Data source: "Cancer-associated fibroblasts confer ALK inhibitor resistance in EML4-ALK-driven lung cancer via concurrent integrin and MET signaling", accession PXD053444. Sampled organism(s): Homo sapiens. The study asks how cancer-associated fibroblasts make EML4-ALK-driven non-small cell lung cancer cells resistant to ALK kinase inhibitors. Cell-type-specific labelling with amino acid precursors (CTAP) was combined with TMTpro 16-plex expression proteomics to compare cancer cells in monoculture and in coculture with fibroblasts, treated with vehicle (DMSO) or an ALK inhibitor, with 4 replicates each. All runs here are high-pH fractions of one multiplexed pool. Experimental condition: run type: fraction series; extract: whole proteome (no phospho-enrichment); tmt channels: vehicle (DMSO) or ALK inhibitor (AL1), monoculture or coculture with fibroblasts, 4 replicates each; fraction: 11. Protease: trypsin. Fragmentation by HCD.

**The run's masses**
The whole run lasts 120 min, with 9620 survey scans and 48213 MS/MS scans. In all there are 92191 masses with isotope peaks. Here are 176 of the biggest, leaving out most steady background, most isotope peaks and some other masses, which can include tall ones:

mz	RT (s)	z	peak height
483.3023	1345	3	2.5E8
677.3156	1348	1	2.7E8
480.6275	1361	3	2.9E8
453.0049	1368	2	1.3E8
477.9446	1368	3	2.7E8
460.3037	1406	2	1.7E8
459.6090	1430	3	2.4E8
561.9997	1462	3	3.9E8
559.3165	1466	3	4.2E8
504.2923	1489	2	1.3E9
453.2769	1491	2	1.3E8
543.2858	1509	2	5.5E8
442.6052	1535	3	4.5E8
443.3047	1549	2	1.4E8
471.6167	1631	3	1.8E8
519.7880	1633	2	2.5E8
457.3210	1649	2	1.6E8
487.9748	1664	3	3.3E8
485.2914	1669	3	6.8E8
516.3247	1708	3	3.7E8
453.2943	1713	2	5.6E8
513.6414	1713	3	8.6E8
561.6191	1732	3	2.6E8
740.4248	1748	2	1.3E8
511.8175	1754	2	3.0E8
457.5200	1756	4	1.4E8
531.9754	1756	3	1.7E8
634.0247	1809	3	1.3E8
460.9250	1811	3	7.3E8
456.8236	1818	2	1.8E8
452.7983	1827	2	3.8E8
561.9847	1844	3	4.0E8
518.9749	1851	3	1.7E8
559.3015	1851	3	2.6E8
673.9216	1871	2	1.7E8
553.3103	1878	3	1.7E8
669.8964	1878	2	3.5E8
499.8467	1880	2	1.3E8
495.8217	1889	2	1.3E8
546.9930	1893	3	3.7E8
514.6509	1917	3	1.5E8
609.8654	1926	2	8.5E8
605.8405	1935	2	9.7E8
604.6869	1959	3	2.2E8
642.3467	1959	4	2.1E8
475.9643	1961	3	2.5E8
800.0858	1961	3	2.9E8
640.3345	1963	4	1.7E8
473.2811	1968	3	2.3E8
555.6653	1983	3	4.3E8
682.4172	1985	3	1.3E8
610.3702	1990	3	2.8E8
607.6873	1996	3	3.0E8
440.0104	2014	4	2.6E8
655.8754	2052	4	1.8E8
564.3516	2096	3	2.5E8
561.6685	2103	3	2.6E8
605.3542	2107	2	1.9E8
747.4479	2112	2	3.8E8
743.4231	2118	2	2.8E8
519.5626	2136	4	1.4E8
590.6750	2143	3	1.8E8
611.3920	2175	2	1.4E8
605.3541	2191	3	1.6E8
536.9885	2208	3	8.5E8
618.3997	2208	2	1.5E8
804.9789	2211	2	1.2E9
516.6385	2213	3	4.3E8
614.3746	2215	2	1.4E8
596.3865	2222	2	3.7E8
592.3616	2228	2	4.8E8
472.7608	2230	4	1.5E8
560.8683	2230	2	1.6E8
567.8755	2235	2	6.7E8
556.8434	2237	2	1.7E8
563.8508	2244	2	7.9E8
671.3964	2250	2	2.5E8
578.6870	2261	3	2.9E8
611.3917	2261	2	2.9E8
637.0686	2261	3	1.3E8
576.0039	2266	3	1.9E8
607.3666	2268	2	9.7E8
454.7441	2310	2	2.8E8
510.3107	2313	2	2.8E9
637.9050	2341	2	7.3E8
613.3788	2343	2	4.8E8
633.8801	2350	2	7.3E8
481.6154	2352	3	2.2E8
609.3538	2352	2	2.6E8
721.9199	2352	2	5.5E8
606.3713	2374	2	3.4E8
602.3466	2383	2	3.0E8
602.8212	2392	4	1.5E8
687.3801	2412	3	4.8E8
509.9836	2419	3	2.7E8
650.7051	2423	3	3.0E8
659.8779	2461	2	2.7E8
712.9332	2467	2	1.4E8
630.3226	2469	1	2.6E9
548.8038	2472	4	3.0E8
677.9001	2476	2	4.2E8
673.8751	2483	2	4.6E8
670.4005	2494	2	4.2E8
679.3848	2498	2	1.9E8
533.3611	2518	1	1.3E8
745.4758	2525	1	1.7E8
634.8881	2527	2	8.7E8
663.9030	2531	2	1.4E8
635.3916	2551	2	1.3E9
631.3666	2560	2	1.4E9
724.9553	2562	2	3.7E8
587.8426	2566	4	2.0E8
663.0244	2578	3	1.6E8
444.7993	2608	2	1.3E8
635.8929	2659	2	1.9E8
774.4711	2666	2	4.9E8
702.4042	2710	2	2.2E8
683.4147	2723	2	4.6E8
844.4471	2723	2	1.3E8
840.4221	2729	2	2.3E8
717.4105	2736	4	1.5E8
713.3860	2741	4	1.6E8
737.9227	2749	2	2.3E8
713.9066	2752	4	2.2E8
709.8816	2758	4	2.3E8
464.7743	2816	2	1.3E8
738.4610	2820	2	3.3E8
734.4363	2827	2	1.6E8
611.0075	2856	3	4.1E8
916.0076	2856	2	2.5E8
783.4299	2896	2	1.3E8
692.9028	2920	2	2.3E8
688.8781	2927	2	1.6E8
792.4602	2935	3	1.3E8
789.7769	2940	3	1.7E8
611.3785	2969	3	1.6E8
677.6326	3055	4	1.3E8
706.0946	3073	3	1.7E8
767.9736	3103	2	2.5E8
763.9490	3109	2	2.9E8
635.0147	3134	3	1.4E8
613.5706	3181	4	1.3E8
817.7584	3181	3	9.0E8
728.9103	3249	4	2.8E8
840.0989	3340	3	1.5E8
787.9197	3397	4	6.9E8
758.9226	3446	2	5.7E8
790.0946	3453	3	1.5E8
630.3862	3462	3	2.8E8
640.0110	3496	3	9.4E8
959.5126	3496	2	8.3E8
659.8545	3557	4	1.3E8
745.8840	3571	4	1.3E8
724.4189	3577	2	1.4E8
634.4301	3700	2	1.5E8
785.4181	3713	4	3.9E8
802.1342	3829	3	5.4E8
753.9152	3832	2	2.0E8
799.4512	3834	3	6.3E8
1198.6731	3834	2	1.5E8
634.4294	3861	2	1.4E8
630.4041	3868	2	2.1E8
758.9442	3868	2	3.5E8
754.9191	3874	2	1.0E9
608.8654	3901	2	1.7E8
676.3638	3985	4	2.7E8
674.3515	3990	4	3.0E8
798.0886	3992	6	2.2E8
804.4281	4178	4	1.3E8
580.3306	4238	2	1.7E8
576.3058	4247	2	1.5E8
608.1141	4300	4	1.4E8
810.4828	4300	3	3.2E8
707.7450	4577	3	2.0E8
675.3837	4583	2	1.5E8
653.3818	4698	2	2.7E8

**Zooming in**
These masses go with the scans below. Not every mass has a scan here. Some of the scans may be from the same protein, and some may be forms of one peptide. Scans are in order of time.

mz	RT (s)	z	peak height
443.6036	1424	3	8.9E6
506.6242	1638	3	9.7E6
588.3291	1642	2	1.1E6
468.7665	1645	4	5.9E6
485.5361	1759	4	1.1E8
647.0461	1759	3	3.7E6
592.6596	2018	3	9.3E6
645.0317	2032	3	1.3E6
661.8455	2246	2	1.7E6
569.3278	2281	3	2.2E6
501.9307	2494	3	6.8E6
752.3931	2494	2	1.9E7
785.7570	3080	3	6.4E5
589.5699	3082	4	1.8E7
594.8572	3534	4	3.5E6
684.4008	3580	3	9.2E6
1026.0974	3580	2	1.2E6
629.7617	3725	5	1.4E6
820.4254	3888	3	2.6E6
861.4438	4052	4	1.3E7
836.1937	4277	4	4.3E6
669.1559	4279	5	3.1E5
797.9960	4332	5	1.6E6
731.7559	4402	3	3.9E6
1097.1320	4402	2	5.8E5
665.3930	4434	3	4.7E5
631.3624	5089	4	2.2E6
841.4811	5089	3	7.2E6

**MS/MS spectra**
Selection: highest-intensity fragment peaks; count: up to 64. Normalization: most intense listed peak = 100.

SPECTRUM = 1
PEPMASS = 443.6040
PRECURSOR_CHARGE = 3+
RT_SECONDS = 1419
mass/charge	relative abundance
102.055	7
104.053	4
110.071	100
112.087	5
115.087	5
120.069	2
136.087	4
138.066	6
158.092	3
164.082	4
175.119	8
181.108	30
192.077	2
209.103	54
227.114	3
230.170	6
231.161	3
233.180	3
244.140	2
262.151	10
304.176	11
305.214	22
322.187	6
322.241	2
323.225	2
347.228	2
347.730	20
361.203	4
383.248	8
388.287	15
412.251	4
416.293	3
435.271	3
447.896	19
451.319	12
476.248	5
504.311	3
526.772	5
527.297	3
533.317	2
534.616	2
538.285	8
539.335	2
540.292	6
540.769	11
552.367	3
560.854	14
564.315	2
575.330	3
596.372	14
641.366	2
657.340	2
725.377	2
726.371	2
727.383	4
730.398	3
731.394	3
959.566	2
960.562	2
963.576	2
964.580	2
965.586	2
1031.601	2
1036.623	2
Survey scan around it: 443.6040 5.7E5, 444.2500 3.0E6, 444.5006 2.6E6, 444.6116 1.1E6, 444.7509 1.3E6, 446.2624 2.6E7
Ion assignments: 451.32 -> y1, 552.37 -> y2, 383.25 -> y4++, 504.31 -> y6++, 560.85 -> y7++, 596.37 -> y8++, 209.10 -> b2, 322.19 -> b3, 435.27 -> b4, 564.32 -> b5, 304.18 -> b3-H2O, 181.11 -> a2, 102.06 -> imm E, 110.07 -> imm H, 112.09 -> imm R-NH3, 305.21 -> tag ion
Best hit: HALLEGRTK[TMTpro] 99%
Protein: Alpha-2-macroglobulin receptor-associated protein (LRPAP1, P30533)

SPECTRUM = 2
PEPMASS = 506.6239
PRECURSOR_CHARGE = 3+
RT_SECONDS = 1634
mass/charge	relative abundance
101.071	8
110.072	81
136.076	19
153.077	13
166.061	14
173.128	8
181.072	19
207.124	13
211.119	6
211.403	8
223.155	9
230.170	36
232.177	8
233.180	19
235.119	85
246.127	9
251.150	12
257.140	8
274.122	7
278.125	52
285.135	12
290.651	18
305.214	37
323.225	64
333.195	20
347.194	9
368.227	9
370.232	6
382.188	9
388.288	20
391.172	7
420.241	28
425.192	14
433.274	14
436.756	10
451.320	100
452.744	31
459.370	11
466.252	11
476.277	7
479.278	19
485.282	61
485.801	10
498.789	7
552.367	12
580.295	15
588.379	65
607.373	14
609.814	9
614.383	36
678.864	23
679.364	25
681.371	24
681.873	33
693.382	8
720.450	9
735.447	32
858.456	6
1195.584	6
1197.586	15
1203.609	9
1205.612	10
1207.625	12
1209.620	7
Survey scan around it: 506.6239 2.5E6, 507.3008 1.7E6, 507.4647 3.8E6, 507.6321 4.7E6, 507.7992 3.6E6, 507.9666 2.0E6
Ion assignments: 451.32 -> y1, 614.38 -> y2, 858.46 -> y4, 433.27 -> b1, 452.74 -> b5++, 101.07 -> imm Q, 136.08 -> imm Y, 305.21 -> tag ion
Best hit: [TMTpro]-QAREDYK[TMTpro] 95%
Protein: SH2 domain-containing protein 4A (SH2D4A, Q9H788)

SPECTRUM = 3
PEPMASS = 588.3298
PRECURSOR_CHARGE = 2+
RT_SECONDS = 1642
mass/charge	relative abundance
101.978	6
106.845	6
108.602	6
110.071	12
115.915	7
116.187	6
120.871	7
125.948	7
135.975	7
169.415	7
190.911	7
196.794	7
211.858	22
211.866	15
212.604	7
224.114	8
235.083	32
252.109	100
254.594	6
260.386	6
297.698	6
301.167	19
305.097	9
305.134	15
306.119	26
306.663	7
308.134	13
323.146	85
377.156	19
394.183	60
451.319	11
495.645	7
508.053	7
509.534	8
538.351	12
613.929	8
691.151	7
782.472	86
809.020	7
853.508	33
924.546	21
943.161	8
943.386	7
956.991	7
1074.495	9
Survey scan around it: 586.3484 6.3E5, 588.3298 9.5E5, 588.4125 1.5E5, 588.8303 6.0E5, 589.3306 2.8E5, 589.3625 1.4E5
Ion assignments: 451.32 -> y1, 538.35 -> y2, 782.47 -> y4, 853.51 -> y5, 924.55 -> y6, 252.11 -> b2, 323.15 -> b3, 394.18 -> b4, 235.08 -> b2-NH3, 305.13 -> b3-H2O, 306.12 -> b3-NH3, 377.16 -> b4-NH3, 224.11 -> a2, 110.07 -> imm H
Best hit: NHAAPFSK[TMTpro] 99%
Protein: Heat shock 70 kDa protein 4 (HSPA4, P34932) (or a close relative)

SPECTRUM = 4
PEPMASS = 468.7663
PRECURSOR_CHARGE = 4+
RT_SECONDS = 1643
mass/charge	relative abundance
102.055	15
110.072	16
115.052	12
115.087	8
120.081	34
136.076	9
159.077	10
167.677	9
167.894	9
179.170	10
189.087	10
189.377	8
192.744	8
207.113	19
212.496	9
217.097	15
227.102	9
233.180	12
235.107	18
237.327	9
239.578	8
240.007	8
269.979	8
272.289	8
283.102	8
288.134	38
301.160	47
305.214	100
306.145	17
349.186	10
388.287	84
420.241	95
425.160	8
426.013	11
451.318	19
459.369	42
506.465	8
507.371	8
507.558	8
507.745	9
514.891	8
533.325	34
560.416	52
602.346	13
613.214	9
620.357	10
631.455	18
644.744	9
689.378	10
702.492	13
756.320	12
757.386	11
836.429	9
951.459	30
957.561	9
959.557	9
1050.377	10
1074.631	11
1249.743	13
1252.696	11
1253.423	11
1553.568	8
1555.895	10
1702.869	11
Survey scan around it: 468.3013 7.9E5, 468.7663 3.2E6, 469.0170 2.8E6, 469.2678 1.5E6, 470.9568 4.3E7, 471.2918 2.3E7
Ion assignments: 451.32 -> y1, 1252.70 -> y8, 420.24 -> b1, 533.33 -> b2, 620.36 -> b3, 836.43 -> b5, 951.46 -> b6, 602.35 -> b3-H2O, 689.38 -> b4-H2O, 102.06 -> imm E, 305.21 -> tag ion
Best hit: [TMTpro]-DLSSEDTRGRK[TMTpro] 99%
Protein: Cyclic AMP-dependent transcription factor ATF-1 (ATF1, P18846)

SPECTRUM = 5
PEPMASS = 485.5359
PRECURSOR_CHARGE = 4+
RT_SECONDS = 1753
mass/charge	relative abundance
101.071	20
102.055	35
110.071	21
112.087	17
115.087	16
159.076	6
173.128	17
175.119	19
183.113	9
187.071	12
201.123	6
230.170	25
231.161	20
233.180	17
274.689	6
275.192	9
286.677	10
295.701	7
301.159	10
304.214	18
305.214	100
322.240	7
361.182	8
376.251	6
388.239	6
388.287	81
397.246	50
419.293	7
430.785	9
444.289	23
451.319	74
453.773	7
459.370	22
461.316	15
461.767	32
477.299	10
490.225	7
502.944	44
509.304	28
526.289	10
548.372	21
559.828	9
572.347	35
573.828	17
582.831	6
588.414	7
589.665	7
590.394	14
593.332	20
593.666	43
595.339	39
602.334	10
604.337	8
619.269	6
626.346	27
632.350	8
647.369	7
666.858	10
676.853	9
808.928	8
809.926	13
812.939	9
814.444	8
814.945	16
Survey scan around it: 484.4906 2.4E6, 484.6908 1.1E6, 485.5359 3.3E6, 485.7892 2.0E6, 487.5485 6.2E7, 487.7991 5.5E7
Ion assignments: 451.32 -> y1, 304.21 -> y2++, 397.25 -> y4++, 461.77 -> y5++, 526.29 -> y6++, 582.83 -> y7++, 626.35 -> y8++, 461.32 -> b1, 231.16 -> b1++, 388.24 -> b4++, 509.30 -> b6++, 573.83 -> b7++, 602.33 -> b8++, 666.86 -> b9++, 590.39 -> y2-NH3, 295.70 -> y2-NH3++, 572.35 -> b2-NH3, 286.68 -> b2-NH3++, 593.33 -> b8-H2O++, 101.07 -> imm Q, 102.06 -> imm E, 112.09 -> imm R-NH3, 305.21 -> tag ion
Best hit: [TMTpro]-RQVSIEEGERK[TMTpro] 99%
Protein: Ras-related protein Rab-6A (RAB6A, P20340) (or a close relative)

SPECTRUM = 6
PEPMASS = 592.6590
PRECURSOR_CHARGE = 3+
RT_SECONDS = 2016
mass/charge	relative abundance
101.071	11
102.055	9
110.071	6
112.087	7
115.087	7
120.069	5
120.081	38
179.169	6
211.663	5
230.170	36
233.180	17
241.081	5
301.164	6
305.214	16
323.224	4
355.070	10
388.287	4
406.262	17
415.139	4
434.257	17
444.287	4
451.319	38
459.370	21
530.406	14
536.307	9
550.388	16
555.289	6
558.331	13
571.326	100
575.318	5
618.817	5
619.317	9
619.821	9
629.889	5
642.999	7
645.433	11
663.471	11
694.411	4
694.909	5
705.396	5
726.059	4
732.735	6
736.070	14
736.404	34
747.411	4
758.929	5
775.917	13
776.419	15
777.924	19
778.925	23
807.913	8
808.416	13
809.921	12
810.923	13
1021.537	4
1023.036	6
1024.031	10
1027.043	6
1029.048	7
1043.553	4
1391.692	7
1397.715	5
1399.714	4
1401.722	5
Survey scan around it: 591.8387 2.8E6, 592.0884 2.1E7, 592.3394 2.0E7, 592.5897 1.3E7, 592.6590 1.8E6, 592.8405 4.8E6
Ion assignments: 451.32 -> y1, 550.39 -> y2, 663.47 -> y3, 434.26 -> b1, 406.26 -> a1, 571.33 -> p-CH4SO+++, 102.06 -> imm E, 112.09 -> imm R-NH3, 305.21 -> tag ion
Best hit: [TMTpro]-EM[Oxidation]TC[Carbamidomethyl]RDIVK[TMTpro] 90%
Protein: Proteasome subunit alpha type-3 (PSMA3, P25788)

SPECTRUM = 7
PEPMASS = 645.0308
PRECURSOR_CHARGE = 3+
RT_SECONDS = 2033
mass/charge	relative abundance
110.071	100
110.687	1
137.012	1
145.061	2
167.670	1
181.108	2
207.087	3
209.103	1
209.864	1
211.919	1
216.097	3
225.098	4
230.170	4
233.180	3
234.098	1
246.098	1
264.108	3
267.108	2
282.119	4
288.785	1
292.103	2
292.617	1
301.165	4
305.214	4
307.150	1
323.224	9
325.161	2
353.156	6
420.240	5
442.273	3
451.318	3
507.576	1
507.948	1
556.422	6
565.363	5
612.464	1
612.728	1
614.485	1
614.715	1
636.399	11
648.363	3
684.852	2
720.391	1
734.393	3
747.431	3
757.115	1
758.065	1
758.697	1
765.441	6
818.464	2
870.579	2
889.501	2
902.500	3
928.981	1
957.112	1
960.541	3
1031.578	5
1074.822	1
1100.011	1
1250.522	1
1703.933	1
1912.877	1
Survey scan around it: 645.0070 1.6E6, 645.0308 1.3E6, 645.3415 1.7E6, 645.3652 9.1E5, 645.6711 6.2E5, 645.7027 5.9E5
Ion assignments: 451.32 -> y1, 565.36 -> y2, 636.40 -> y3, 765.44 -> y4, 902.50 -> y5, 648.36 -> b3, 747.43 -> b4, 818.46 -> b5, 889.50 -> b6, 960.54 -> b7, 1031.58 -> b8, 181.11 -> AH-CO internal, 209.10 -> AH internal, 267.11 -> HE internal, 110.07 -> imm H, 305.21 -> tag ion
Best hit: [TMTpro]-SQQVAAAAHEANK[TMTpro] 99%
Protein: Nucleosome-remodeling factor subunit BPTF (BPTF, Q12830)

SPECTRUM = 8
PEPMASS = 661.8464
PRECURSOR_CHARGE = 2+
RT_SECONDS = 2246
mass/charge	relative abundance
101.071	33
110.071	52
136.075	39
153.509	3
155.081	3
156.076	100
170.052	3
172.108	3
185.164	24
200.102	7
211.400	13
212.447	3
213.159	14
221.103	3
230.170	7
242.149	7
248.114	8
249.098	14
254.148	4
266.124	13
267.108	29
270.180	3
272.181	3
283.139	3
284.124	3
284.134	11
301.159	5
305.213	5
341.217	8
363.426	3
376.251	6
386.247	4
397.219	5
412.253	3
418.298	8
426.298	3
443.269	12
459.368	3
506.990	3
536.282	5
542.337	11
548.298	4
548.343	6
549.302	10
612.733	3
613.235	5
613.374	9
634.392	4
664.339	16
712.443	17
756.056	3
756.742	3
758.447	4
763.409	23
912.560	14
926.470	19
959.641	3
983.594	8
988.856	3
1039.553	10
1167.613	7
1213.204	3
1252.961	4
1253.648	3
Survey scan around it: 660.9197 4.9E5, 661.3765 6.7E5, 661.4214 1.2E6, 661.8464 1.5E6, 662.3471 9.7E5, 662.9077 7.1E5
Ion assignments: 156.08 -> y1, 284.13 -> y2, 397.22 -> y3, 376.25 -> b1, 536.28 -> b2, 664.34 -> b3, 763.41 -> b4, 926.47 -> b5, 1039.55 -> b6, 1167.61 -> b7, 266.12 -> y2-H2O, 267.11 -> y2-NH3, 242.15 -> IQ internal, 101.07 -> imm Q, 110.07 -> imm H, 136.08 -> imm Y, 305.21 -> tag ion
Best hit: [TMTpro]-AC[Carbamidomethyl]QVYIQH 99%
Protein: Protein flightless-1 homolog (FLII, Q13045)

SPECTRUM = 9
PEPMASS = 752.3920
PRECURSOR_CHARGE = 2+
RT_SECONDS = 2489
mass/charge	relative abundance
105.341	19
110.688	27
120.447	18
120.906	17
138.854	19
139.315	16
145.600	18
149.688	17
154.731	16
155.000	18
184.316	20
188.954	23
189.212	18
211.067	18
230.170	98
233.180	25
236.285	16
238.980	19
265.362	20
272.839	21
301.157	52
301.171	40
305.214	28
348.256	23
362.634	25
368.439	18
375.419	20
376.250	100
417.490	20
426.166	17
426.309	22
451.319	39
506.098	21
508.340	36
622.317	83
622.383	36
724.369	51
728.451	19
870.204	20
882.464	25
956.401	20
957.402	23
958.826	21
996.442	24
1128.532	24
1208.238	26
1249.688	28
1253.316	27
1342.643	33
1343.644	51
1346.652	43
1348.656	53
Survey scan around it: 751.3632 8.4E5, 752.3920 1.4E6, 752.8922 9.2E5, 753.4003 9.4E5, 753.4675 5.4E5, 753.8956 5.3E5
Ion assignments: 451.32 -> y1, 508.34 -> y2, 622.38 -> y3, 882.46 -> y5, 1128.53 -> y7, 376.25 -> b1, 622.32 -> b3, 996.44 -> b6, 348.26 -> a1, 305.21 -> tag ion
Best hit: [TMTpro]-AMDEMNGK[TMTpro] 99%
Protein: Heterogeneous nuclear ribonucleoprotein R (HNRNPR, O43390)

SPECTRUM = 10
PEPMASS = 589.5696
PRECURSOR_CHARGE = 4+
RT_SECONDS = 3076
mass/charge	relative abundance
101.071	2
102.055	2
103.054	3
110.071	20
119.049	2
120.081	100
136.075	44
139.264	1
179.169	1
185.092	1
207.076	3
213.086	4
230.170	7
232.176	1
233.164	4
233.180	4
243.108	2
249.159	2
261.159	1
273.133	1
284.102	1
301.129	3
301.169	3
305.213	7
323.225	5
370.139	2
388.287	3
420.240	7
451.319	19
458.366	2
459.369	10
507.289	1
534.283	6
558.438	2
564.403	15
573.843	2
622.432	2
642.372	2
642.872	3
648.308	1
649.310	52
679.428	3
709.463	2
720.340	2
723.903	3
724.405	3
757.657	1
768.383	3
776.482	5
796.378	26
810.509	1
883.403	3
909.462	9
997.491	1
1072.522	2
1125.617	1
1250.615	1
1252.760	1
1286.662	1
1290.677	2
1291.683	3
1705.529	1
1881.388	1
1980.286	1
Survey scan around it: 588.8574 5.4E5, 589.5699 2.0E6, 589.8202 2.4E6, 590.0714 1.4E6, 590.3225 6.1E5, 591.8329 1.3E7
Ion assignments: 451.32 -> y1, 564.40 -> y2, 679.43 -> y3, 776.48 -> y4, 573.84 -> y7++, 642.37 -> y8++, 723.90 -> y9++, 420.24 -> b1, 534.28 -> b2, 649.31 -> b3, 796.38 -> b4, 909.46 -> b5, 1072.52 -> b6, 768.38 -> a4, 185.09 -> PD-CO internal, 213.09 -> PD internal, 233.16 -> FI-CO internal, 261.16 -> FI internal, 273.13 -> YH-CO internal, 301.13 -> YH internal, 110.07 -> imm H, 120.08 -> imm F, 136.08 -> imm Y, 305.21 -> tag ion, 642.87 -> y8++ iso1, 724.41 -> y9++ iso1
Best hit: [TMTpro]-DNDFIYHDRVPDLK[TMTpro] 99%
Protein: Programmed cell death 6-interacting protein (PDCD6IP, Q8WUM4)

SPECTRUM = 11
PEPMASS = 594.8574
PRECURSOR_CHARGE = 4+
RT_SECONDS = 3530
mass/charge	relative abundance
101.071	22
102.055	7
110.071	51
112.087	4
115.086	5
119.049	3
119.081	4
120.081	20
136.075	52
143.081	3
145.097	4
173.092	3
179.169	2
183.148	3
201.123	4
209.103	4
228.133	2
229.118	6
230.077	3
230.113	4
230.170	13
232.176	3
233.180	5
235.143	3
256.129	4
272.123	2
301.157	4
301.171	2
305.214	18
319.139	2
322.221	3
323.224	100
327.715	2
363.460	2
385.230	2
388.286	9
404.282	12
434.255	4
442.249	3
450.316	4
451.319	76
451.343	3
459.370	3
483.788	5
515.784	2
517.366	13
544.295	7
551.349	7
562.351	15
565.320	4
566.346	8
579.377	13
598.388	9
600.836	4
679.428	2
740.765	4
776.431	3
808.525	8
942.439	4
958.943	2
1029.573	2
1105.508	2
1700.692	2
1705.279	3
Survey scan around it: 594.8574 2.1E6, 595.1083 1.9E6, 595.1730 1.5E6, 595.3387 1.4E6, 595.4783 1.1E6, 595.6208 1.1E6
Ion assignments: 451.32 -> y1, 598.39 -> y2, 808.53 -> y4, 404.28 -> b1, 551.35 -> b2, 776.43 -> b11-NH3++, 112.09 -> imm R-NH3, 120.08 -> imm F, 136.08 -> imm Y, 305.21 -> tag ion
Best hit: [TMTpro]-VFLGRDTYGVRPLFK[TMTpro] 90%
Protein: Asparagine synthetase [glutamine-hydrolyzing] (ASNS, P08243)

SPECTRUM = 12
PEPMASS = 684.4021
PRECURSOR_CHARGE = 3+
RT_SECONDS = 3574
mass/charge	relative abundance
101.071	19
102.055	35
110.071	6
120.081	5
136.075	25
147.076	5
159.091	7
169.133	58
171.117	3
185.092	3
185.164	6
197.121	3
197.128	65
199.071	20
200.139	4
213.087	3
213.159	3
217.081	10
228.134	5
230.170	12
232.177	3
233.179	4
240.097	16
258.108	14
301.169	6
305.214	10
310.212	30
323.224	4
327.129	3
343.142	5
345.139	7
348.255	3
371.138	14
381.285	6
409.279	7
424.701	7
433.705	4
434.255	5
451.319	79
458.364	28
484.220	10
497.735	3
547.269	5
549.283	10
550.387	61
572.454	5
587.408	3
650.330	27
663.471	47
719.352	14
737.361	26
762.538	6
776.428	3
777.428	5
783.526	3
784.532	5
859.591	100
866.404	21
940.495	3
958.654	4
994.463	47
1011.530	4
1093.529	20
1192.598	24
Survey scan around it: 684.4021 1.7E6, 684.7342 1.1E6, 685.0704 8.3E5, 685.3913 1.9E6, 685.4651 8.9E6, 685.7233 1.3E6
Ion assignments: 451.32 -> y1, 550.39 -> y2, 663.47 -> y3, 762.54 -> y4, 859.59 -> y5, 958.65 -> y6, 434.26 -> b1, 549.28 -> b2, 650.33 -> b3, 737.36 -> b4, 866.40 -> b5, 994.46 -> b6, 1093.53 -> b7, 1192.60 -> b8, 719.35 -> b4-H2O, 169.13 -> VP-CO internal, 185.16 -> VL-CO internal, 197.13 -> VP internal, 199.07 -> DT-H2O internal, 200.14 -> QV-CO internal, 213.16 -> VL internal, 217.08 -> DT internal, 228.13 -> QV internal, 240.10 -> EQ-H2O internal, 258.11 -> EQ internal, 310.21 -> PVL internal, 327.13 -> SEQ-H2O internal, 345.14 -> SEQ internal, 409.28 -> VPVL internal, 101.07 -> imm Q, 102.06 -> imm E, 305.21 -> tag ion
Best hit: [TMTpro]-EDTSEQVVPVLVK[TMTpro] 99%
Protein: Multidrug resistance-associated protein 1 (ABCC1, P33527)

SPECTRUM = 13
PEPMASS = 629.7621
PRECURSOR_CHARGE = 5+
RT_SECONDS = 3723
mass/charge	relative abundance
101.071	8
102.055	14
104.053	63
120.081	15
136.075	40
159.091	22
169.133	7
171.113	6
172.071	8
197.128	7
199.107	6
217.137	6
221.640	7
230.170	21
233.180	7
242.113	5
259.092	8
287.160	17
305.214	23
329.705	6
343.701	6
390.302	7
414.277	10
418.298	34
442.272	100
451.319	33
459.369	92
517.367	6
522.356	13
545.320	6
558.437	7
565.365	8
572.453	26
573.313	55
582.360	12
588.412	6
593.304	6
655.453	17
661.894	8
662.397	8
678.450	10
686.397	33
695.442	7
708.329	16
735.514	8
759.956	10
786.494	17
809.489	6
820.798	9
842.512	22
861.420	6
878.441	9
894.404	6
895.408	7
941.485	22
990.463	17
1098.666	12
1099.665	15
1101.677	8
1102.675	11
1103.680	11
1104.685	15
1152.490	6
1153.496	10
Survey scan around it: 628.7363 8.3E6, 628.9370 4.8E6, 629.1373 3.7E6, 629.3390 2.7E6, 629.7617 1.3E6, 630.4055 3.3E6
Ion assignments: 451.32 -> y1, 522.36 -> y2, 661.89 -> y9++, 759.96 -> y11++, 545.32 -> y12+++, 442.27 -> b1, 221.64 -> b1++, 573.31 -> b2, 287.16 -> b2++, 686.40 -> b3, 343.70 -> b3++, 414.28 -> a1, 104.05 -> imm M, 120.08 -> imm F, 305.21 -> tag ion, 662.40 -> y9++ iso1
Best hit: [TMTpro]-HMLPTVLRMAGDPVANVRFNVAK[TMTpro] 90%
Protein: Serine/threonine-protein phosphatase 2A 65 kDa regulatory subunit A alpha isoform (PPP2R1A, P30153)

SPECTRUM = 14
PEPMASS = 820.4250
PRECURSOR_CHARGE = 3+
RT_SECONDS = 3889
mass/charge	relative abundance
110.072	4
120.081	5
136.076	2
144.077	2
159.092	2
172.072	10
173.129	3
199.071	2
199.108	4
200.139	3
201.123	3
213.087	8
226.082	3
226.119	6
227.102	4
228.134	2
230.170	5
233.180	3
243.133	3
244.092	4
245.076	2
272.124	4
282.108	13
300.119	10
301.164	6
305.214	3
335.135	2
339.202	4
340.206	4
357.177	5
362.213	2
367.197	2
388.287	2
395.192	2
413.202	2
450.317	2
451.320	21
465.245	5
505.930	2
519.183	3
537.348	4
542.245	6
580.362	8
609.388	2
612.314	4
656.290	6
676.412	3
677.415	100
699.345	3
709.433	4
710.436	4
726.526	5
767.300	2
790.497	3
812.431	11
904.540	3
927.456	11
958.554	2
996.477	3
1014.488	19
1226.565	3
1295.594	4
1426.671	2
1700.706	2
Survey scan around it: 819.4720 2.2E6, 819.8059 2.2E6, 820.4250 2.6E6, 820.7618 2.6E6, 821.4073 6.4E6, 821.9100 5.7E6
Ion assignments: 451.32 -> y1, 580.36 -> y2, 677.42 -> y3, 790.50 -> y4, 904.54 -> y5, 465.25 -> b1, 612.31 -> b2, 699.35 -> b3, 812.43 -> b4, 927.46 -> b5, 1014.49 -> b6, 1226.57 -> b8, 1426.67 -> b10, 996.48 -> b6-H2O, 1295.59 -> b9-H2O, 173.13 -> SI-CO internal, 199.11 -> PE-CO internal, 200.14 -> NI-CO internal, 201.12 -> SI internal, 213.09 -> PD internal, 226.08 -> EN-H2O internal, 227.10 -> PE internal, 228.13 -> NI internal, 243.13 -> LE internal, 244.09 -> EN internal, 282.11 -> DSP-H2O internal, 300.12 -> DSP internal, 357.18 -> LEN internal, 413.20 -> IDSP internal, 542.25 -> PDSLE internal, 656.29 -> PDSLEN internal, 120.08 -> imm F, 305.21 -> tag ion
Best hit: [TMTpro]-C[Carbamidomethyl]FSIDSPDSLENIPEK[TMTpro] 99%
Protein: Transforming protein RhoA (RHOA, P61586) (or a close relative)

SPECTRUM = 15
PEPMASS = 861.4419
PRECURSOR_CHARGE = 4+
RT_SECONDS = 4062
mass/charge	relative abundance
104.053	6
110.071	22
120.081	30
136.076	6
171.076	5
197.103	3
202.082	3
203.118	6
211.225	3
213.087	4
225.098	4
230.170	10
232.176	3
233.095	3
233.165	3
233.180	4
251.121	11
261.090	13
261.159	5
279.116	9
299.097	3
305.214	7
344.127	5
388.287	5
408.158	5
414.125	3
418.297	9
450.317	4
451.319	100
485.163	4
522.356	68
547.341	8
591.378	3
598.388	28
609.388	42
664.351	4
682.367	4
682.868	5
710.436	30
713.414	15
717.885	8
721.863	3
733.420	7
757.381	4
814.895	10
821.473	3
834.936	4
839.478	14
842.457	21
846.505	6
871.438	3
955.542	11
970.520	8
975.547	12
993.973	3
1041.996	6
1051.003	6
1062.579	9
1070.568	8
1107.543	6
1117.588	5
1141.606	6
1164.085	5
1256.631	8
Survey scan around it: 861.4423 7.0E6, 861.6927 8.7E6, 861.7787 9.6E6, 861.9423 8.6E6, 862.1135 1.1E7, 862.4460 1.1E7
Ion assignments: 451.32 -> y1, 522.36 -> y2, 609.39 -> y3, 710.44 -> y4, 839.48 -> y5, 970.52 -> y6, 1117.59 -> y7, 682.37 -> b9++, 717.89 -> b10++, 834.94 -> b12++, 591.38 -> y3-H2O, 821.47 -> y5-H2O, 1042.00 -> b16-NH3++, 202.08 -> NS internal, 233.10 -> ME-CO internal, 233.17 -> LF-CO internal, 251.12 -> FM-CO internal, 261.09 -> ME internal, 261.16 -> LF internal, 279.12 -> FM internal, 408.16 -> FME internal, 104.05 -> imm M, 120.08 -> imm F, 136.08 -> imm Y, 305.21 -> tag ion, 682.87 -> b9++ iso1
Best hit: [TMTpro]-RAVEFQEAQAYADDNSLLFMETSAK[TMTpro] 90%
Protein: Ras-related protein Rab-5C (RAB5C, P51148)
Further peaks fit a co-eluting peptide: [TMTpro]-IEWLESHQDADIEDFK[TMTpro], charge 3, m/z 861.78; its peaks: 547.34 -> b2, 598.39 -> y2, 713.41 -> y3, 733.42 -> b3, 842.46 -> y4, 846.51 -> b4, 955.54 -> y5, 975.55 -> b5, 1062.58 -> b6, 1070.57 -> y6, 1141.61 -> y7, 1256.63 -> y8

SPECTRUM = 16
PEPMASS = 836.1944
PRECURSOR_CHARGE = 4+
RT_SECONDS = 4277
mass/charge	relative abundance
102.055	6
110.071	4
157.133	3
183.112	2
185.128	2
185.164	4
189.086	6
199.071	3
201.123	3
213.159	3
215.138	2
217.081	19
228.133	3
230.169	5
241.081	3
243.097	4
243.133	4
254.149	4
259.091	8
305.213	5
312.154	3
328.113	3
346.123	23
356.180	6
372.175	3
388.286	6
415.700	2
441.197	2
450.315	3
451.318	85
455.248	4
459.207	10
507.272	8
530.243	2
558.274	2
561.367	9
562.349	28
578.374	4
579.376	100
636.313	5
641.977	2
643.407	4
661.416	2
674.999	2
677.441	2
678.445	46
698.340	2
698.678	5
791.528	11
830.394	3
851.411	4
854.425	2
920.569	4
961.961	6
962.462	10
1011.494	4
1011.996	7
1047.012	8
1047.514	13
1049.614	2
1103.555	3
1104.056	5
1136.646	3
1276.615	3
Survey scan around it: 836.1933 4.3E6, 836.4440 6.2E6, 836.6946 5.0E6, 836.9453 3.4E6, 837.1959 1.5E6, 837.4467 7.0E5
Ion assignments: 451.32 -> y1, 579.38 -> y2, 678.45 -> y3, 791.53 -> y4, 920.57 -> y5, 1049.61 -> y6, 1136.65 -> y7, 507.27 -> b2, 636.31 -> b3, 830.39 -> b5, 415.70 -> b5++, 961.96 -> b14++, 1011.49 -> b15++, 1047.01 -> b16++, 698.34 -> b16+++, 1103.56 -> b17++, 561.37 -> y2-H2O, 562.35 -> y2-NH3, 661.42 -> y3-NH3, 157.13 -> AI-CO internal, 183.11 -> IS-H2O internal, 185.13 -> AI internal, 185.16 -> LV-CO internal, 189.09 -> ES-CO internal, 199.07 -> ES-H2O internal, 201.12 -> IS internal, 213.16 -> LV internal, 215.14 -> LE-CO internal, 217.08 -> ES internal, 228.13 -> VQ internal, 241.08 -> EE-H2O internal, 243.13 -> LE internal, 259.09 -> EE internal, 328.11 -> ESE-H2O internal, 346.12 -> ESE internal, 372.18 -> EEL internal, 459.21 -> LESE internal, 102.06 -> imm E, 110.07 -> imm H, 305.21 -> tag ion, 698.68 -> b16+++ iso1, 962.46 -> b14++ iso1, 1012.00 -> b15++ iso1, 1047.51 -> b16++ iso1, 1104.06 -> b17++ iso1
Best hit: [TMTpro]-SDEGHPFRAYLESEVAISEELVQK[TMTpro] 99%
Protein: Reticulon-4 (RTN4, Q9NQC3)

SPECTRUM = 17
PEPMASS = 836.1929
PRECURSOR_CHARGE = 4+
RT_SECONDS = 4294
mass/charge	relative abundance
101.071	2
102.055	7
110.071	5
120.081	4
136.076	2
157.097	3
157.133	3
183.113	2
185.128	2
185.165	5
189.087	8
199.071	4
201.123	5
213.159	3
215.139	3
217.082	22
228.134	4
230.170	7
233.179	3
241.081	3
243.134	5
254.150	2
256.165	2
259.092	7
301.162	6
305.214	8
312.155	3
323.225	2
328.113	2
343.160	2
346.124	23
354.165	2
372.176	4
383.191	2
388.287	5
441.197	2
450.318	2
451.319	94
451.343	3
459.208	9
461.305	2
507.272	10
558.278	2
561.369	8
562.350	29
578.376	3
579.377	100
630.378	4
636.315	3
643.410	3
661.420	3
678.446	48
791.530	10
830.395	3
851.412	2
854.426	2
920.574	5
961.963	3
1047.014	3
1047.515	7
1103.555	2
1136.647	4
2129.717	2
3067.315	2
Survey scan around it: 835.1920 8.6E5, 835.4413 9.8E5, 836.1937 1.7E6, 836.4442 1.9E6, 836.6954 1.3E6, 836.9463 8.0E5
The same precursor as scan 16 and at about the same time. Shared peaks include that scan's b16++, b17++, y1, y2, y3, y4, y5 and y7.
Ion assignments: 451.32 -> y1, 579.38 -> y2, 678.45 -> y3, 791.53 -> y4, 920.57 -> y5, 1136.65 -> y7, 507.27 -> b2, 636.32 -> b3, 830.40 -> b5, 961.96 -> b14++, 1047.01 -> b16++, 1103.56 -> b17++, 561.37 -> y2-H2O, 562.35 -> y2-NH3, 661.42 -> y3-NH3, 157.13 -> AI-CO internal, 183.11 -> IS-H2O internal, 185.13 -> AI internal, 185.17 -> LV-CO internal, 189.09 -> ES-CO internal, 199.07 -> ES-H2O internal, 201.12 -> IS internal, 213.16 -> LV internal, 215.14 -> LE-CO internal, 217.08 -> ES internal, 228.13 -> VQ internal, 241.08 -> EE-H2O internal, 243.13 -> LE internal, 259.09 -> EE internal, 328.11 -> ESE-H2O internal, 346.12 -> ESE internal, 354.17 -> EEL-H2O internal, 372.18 -> EEL internal, 459.21 -> LESE internal, 101.07 -> imm Q, 102.06 -> imm E, 110.07 -> imm H, 120.08 -> imm F, 136.08 -> imm Y, 305.21 -> tag ion, 1047.52 -> b16++ iso1
Best hit: [TMTpro]-SDEGHPFRAYLESEVAISEELVQK[TMTpro] 90%
Protein: Reticulon-4 (RTN4, Q9NQC3)

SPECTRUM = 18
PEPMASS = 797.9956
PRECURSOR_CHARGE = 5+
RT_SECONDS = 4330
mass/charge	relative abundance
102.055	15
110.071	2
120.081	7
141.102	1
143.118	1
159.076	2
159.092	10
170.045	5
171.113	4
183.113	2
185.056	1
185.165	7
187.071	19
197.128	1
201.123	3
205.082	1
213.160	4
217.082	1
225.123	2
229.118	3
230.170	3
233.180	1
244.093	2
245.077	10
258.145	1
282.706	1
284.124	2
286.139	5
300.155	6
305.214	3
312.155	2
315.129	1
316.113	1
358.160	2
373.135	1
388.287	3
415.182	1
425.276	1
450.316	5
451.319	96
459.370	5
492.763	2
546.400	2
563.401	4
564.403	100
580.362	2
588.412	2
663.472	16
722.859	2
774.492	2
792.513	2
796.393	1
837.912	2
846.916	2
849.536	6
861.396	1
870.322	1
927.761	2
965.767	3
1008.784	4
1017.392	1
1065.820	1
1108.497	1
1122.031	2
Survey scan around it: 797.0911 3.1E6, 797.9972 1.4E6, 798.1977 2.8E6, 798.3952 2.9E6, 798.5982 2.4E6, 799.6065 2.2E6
Ion assignments: 451.32 -> y1, 564.40 -> y2, 282.71 -> y2++, 663.47 -> y3, 792.51 -> y4, 849.54 -> y5, 425.28 -> y5++, 492.76 -> b5++, 722.86 -> b9++, 796.39 -> b10++, 846.92 -> b11++, 965.77 -> b22+++, 1008.78 -> b23+++, 1108.50 -> b26+++, 837.91 -> b11-H2O++, 143.12 -> LG-CO internal, 159.08 -> DA-CO internal, 171.11 -> LG internal, 185.17 -> VI-CO internal, 187.07 -> DA internal, 201.12 -> EV-CO internal, 213.16 -> VI internal, 217.08 -> ES internal, 229.12 -> EV internal, 244.09 -> DAG internal, 245.08 -> DE internal, 286.14 -> GEV internal, 300.16 -> ELG internal, 315.13 -> DAGA internal, 316.11 -> ADE internal, 358.16 -> DEL internal, 373.14 -> GADE internal, 415.18 -> DELG internal, 102.06 -> imm E, 110.07 -> imm H, 120.08 -> imm F, 159.09 -> imm W, 305.21 -> tag ion
Best hit: [TMTpro]-RQHEEPESFFTWFTDHSDAGADELGEVIK[TMTpro] 90%
Protein: Protein SET (SET, Q01105)

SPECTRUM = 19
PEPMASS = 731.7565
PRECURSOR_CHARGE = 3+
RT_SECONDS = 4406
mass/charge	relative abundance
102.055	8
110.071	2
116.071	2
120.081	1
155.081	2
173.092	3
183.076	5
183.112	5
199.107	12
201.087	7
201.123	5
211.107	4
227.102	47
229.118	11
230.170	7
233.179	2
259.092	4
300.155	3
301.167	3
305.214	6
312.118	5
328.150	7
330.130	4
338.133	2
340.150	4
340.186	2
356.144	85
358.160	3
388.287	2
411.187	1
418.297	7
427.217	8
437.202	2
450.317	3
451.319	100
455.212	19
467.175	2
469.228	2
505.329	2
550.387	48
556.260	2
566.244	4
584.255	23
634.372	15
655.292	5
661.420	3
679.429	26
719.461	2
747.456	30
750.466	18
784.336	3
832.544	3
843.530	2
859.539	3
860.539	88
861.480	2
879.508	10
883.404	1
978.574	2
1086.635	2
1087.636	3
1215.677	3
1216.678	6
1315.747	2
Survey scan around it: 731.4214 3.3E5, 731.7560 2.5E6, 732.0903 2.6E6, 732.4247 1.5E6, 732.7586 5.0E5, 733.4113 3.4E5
Ion assignments: 451.32 -> y1, 550.39 -> y2, 679.43 -> y3, 750.47 -> y4, 879.51 -> y5, 978.57 -> y6, 418.30 -> b1, 505.33 -> b2, 634.37 -> b3, 747.46 -> b4, 860.54 -> b5, 1086.64 -> b7, 1215.68 -> b8, 661.42 -> y3-H2O, 719.46 -> a4, 832.54 -> a5, 173.09 -> EA-CO internal, 183.08 -> EA-H2O internal, 199.11 -> PE-CO internal, 201.09 -> EA internal, 201.12 -> EV-CO internal, 211.11 -> EV-H2O internal, 227.10 -> PE internal, 229.12 -> EV internal, 259.09 -> EE internal, 300.16 -> VEA internal, 312.12 -> EAE-H2O internal, 330.13 -> EAE internal, 338.13 -> PEE-H2O internal, 340.15 -> EEV-H2O internal, 340.19 -> LPE internal, 356.14 -> PEE internal, 358.16 -> EEV internal, 455.21 -> PEEV internal, 469.23 -> LPEE internal, 584.26 -> PEEVE internal, 655.29 -> PEEVEA internal, 102.06 -> imm E, 305.21 -> tag ion
Best hit: [TMTpro]-LSELLPEEVEAEVK[TMTpro] 99%
Protein: Nucleolar protein 58 (NOP58, Q9Y2X3)

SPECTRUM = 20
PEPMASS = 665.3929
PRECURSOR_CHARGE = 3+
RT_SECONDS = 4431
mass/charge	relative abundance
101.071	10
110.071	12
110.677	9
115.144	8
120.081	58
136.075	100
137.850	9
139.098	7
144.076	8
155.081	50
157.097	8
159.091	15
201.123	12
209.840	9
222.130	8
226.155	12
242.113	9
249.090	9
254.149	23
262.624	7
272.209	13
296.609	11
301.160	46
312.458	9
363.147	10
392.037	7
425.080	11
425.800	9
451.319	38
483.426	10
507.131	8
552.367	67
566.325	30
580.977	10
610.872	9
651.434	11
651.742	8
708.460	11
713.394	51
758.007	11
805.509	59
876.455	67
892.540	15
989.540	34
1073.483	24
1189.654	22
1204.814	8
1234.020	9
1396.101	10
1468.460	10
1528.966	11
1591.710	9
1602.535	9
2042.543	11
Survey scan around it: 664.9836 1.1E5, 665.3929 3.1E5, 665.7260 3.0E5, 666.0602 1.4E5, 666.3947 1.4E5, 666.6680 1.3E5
Ion assignments: 451.32 -> y1, 552.37 -> y2, 651.43 -> y3, 708.46 -> y4, 805.51 -> y5, 892.54 -> y6, 566.33 -> b2, 713.39 -> b3, 876.46 -> b4, 989.54 -> b5, 1189.65 -> b7, 155.08 -> PG internal, 157.10 -> GV internal, 201.12 -> IS internal, 242.11 -> SPG internal, 254.15 -> PGV internal, 120.08 -> imm F, 136.08 -> imm Y
Best hit: [TMTpro]-NFFYIISPGVTK[TMTpro] 99%
Protein: Polypeptide N-acetylgalactosaminyltransferase 1 (GALNT1, Q10472)

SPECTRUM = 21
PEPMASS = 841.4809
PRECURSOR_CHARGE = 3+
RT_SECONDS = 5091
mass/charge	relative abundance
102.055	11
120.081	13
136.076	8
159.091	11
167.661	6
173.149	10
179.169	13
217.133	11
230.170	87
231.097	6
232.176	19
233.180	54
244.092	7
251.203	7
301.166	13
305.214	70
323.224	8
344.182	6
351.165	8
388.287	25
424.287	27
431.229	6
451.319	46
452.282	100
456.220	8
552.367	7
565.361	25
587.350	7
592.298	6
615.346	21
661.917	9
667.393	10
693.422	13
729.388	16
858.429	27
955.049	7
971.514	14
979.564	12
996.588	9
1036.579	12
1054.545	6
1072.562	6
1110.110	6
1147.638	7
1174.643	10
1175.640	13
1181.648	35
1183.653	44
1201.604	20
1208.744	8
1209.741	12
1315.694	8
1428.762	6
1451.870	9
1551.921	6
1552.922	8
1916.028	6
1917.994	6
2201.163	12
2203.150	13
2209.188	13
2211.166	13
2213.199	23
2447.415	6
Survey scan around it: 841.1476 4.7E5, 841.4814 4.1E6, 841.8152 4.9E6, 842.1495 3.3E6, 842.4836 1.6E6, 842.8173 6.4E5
Ion assignments: 451.32 -> y1, 565.36 -> y2, 693.42 -> y3, 996.59 -> y5, 1208.74 -> y7, 1551.92 -> y10, 452.28 -> b1, 615.35 -> b2, 729.39 -> b3, 858.43 -> b4, 971.51 -> b5, 1072.56 -> b6, 1201.60 -> b7, 979.56 -> y5-NH3, 1054.55 -> b6-H2O, 424.29 -> a1, 587.35 -> a2, 344.18 -> ELT internal, 102.06 -> imm E, 120.08 -> imm F, 136.08 -> imm Y, 305.21 -> tag ion, 1209.74 -> y7 iso1, 1552.92 -> y10 iso1
Best hit: [TMTpro]-FYNELTEILVRFQNK[TMTpro] 99%
Protein: Programmed cell death 6-interacting protein (PDCD6IP, Q8WUM4)

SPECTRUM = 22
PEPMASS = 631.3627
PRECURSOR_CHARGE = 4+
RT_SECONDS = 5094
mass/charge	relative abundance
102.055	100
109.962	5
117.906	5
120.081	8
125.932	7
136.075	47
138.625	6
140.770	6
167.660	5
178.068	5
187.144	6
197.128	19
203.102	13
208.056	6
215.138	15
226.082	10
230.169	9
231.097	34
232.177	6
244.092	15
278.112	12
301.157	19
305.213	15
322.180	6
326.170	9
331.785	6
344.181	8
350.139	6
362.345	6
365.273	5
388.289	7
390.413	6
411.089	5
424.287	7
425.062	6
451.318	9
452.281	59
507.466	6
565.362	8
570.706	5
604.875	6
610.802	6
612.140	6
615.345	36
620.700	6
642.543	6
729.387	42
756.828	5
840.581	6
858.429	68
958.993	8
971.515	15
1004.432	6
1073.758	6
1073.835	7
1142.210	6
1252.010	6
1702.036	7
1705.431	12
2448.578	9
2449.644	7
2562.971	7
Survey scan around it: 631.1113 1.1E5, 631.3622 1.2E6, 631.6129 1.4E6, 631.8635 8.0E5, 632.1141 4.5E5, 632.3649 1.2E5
The same neutral mass as scan 21, in a different charge state and at about the same time. Shared peaks include that scan's b1, b2, b3, b4, b5, y1 and y2.
Ion assignments: 451.32 -> y1, 565.36 -> y2, 604.88 -> y7++, 452.28 -> b1, 615.35 -> b2, 729.39 -> b3, 858.43 -> b4, 971.52 -> b5, 424.29 -> a1, 326.17 -> ELT-H2O internal, 344.18 -> ELT internal, 102.06 -> imm E, 120.08 -> imm F, 136.08 -> imm Y, 305.21 -> tag ion
Best hit: [TMTpro]-FYNELTEILVRFQNK[TMTpro] 99%
Protein: Programmed cell death 6-interacting protein (PDCD6IP, Q8WUM4)

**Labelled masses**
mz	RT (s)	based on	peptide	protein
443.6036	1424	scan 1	HALLEGRTK[TMTpro]	LRPAP1
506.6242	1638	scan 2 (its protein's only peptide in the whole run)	[TMTpro]-QAREDYK[TMTpro]	SH2D4A (rests on one peptide)
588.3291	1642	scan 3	NHAAPFSK[TMTpro]	HSPA4 (or a close relative)
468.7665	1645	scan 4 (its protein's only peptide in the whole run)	[TMTpro]-DLSSEDTRGRK[TMTpro]	ATF1 (rests on one peptide)
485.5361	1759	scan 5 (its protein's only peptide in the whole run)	[TMTpro]-RQVSIEEGERK[TMTpro]	RAB6A (or a close relative) (rests on one peptide)
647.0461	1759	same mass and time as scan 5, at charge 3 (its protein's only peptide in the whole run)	[TMTpro]-RQVSIEEGERK[TMTpro]	RAB6A (or a close relative) (rests on one peptide)
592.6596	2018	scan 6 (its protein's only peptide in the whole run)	[TMTpro]-EM[Oxidation]TC[Carbamidomethyl]RDIVK[TMTpro]	PSMA3 (rests on one peptide)
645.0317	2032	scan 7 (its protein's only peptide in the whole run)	[TMTpro]-SQQVAAAAHEANK[TMTpro]	BPTF (rests on one peptide)
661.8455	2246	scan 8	[TMTpro]-AC[Carbamidomethyl]QVYIQH	FLII
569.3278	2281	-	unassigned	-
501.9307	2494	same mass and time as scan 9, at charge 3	[TMTpro]-AMDEMNGK[TMTpro]	HNRNPR
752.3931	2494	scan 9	[TMTpro]-AMDEMNGK[TMTpro]	HNRNPR
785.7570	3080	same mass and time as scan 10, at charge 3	[TMTpro]-DNDFIYHDRVPDLK[TMTpro]	PDCD6IP
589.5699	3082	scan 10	[TMTpro]-DNDFIYHDRVPDLK[TMTpro]	PDCD6IP
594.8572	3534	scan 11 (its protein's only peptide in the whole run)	[TMTpro]-VFLGRDTYGVRPLFK[TMTpro]	ASNS (rests on one peptide)
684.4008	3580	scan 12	[TMTpro]-EDTSEQVVPVLVK[TMTpro]	ABCC1
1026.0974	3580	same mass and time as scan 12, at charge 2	[TMTpro]-EDTSEQVVPVLVK[TMTpro]	ABCC1
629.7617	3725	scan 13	[TMTpro]-HMLPTVLRMAGDPVANVRFNVAK[TMTpro]	PPP2R1A
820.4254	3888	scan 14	[TMTpro]-C[Carbamidomethyl]FSIDSPDSLENIPEK[TMTpro]	RHOA (or a close relative)
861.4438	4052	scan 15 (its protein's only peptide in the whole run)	[TMTpro]-RAVEFQEAQAYADDNSLLFMETSAK[TMTpro]	RAB5C (rests on one peptide)
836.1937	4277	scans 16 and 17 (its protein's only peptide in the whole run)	[TMTpro]-SDEGHPFRAYLESEVAISEELVQK[TMTpro]	RTN4 (rests on one peptide)
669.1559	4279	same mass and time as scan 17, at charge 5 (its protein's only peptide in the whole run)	[TMTpro]-SDEGHPFRAYLESEVAISEELVQK[TMTpro]	RTN4 (rests on one peptide)
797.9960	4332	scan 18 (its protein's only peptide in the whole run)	[TMTpro]-RQHEEPESFFTWFTDHSDAGADELGEVIK[TMTpro]	SET (rests on one peptide)
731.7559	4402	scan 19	[TMTpro]-LSELLPEEVEAEVK[TMTpro]	NOP58
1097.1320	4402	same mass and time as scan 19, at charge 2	[TMTpro]-LSELLPEEVEAEVK[TMTpro]	NOP58
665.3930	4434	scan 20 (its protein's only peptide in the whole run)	[TMTpro]-NFFYIISPGVTK[TMTpro]	GALNT1 (rests on one peptide)
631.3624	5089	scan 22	[TMTpro]-FYNELTEILVRFQNK[TMTpro]	PDCD6IP
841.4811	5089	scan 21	[TMTpro]-FYNELTEILVRFQNK[TMTpro]	PDCD6IP

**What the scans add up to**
- Scans 10, 21 and 22: 2 peptides of Programmed cell death 6-interacting protein (PDCD6IP, Q8WUM4). These scans cover residues 314-327 and 676-690 of its 868 residues.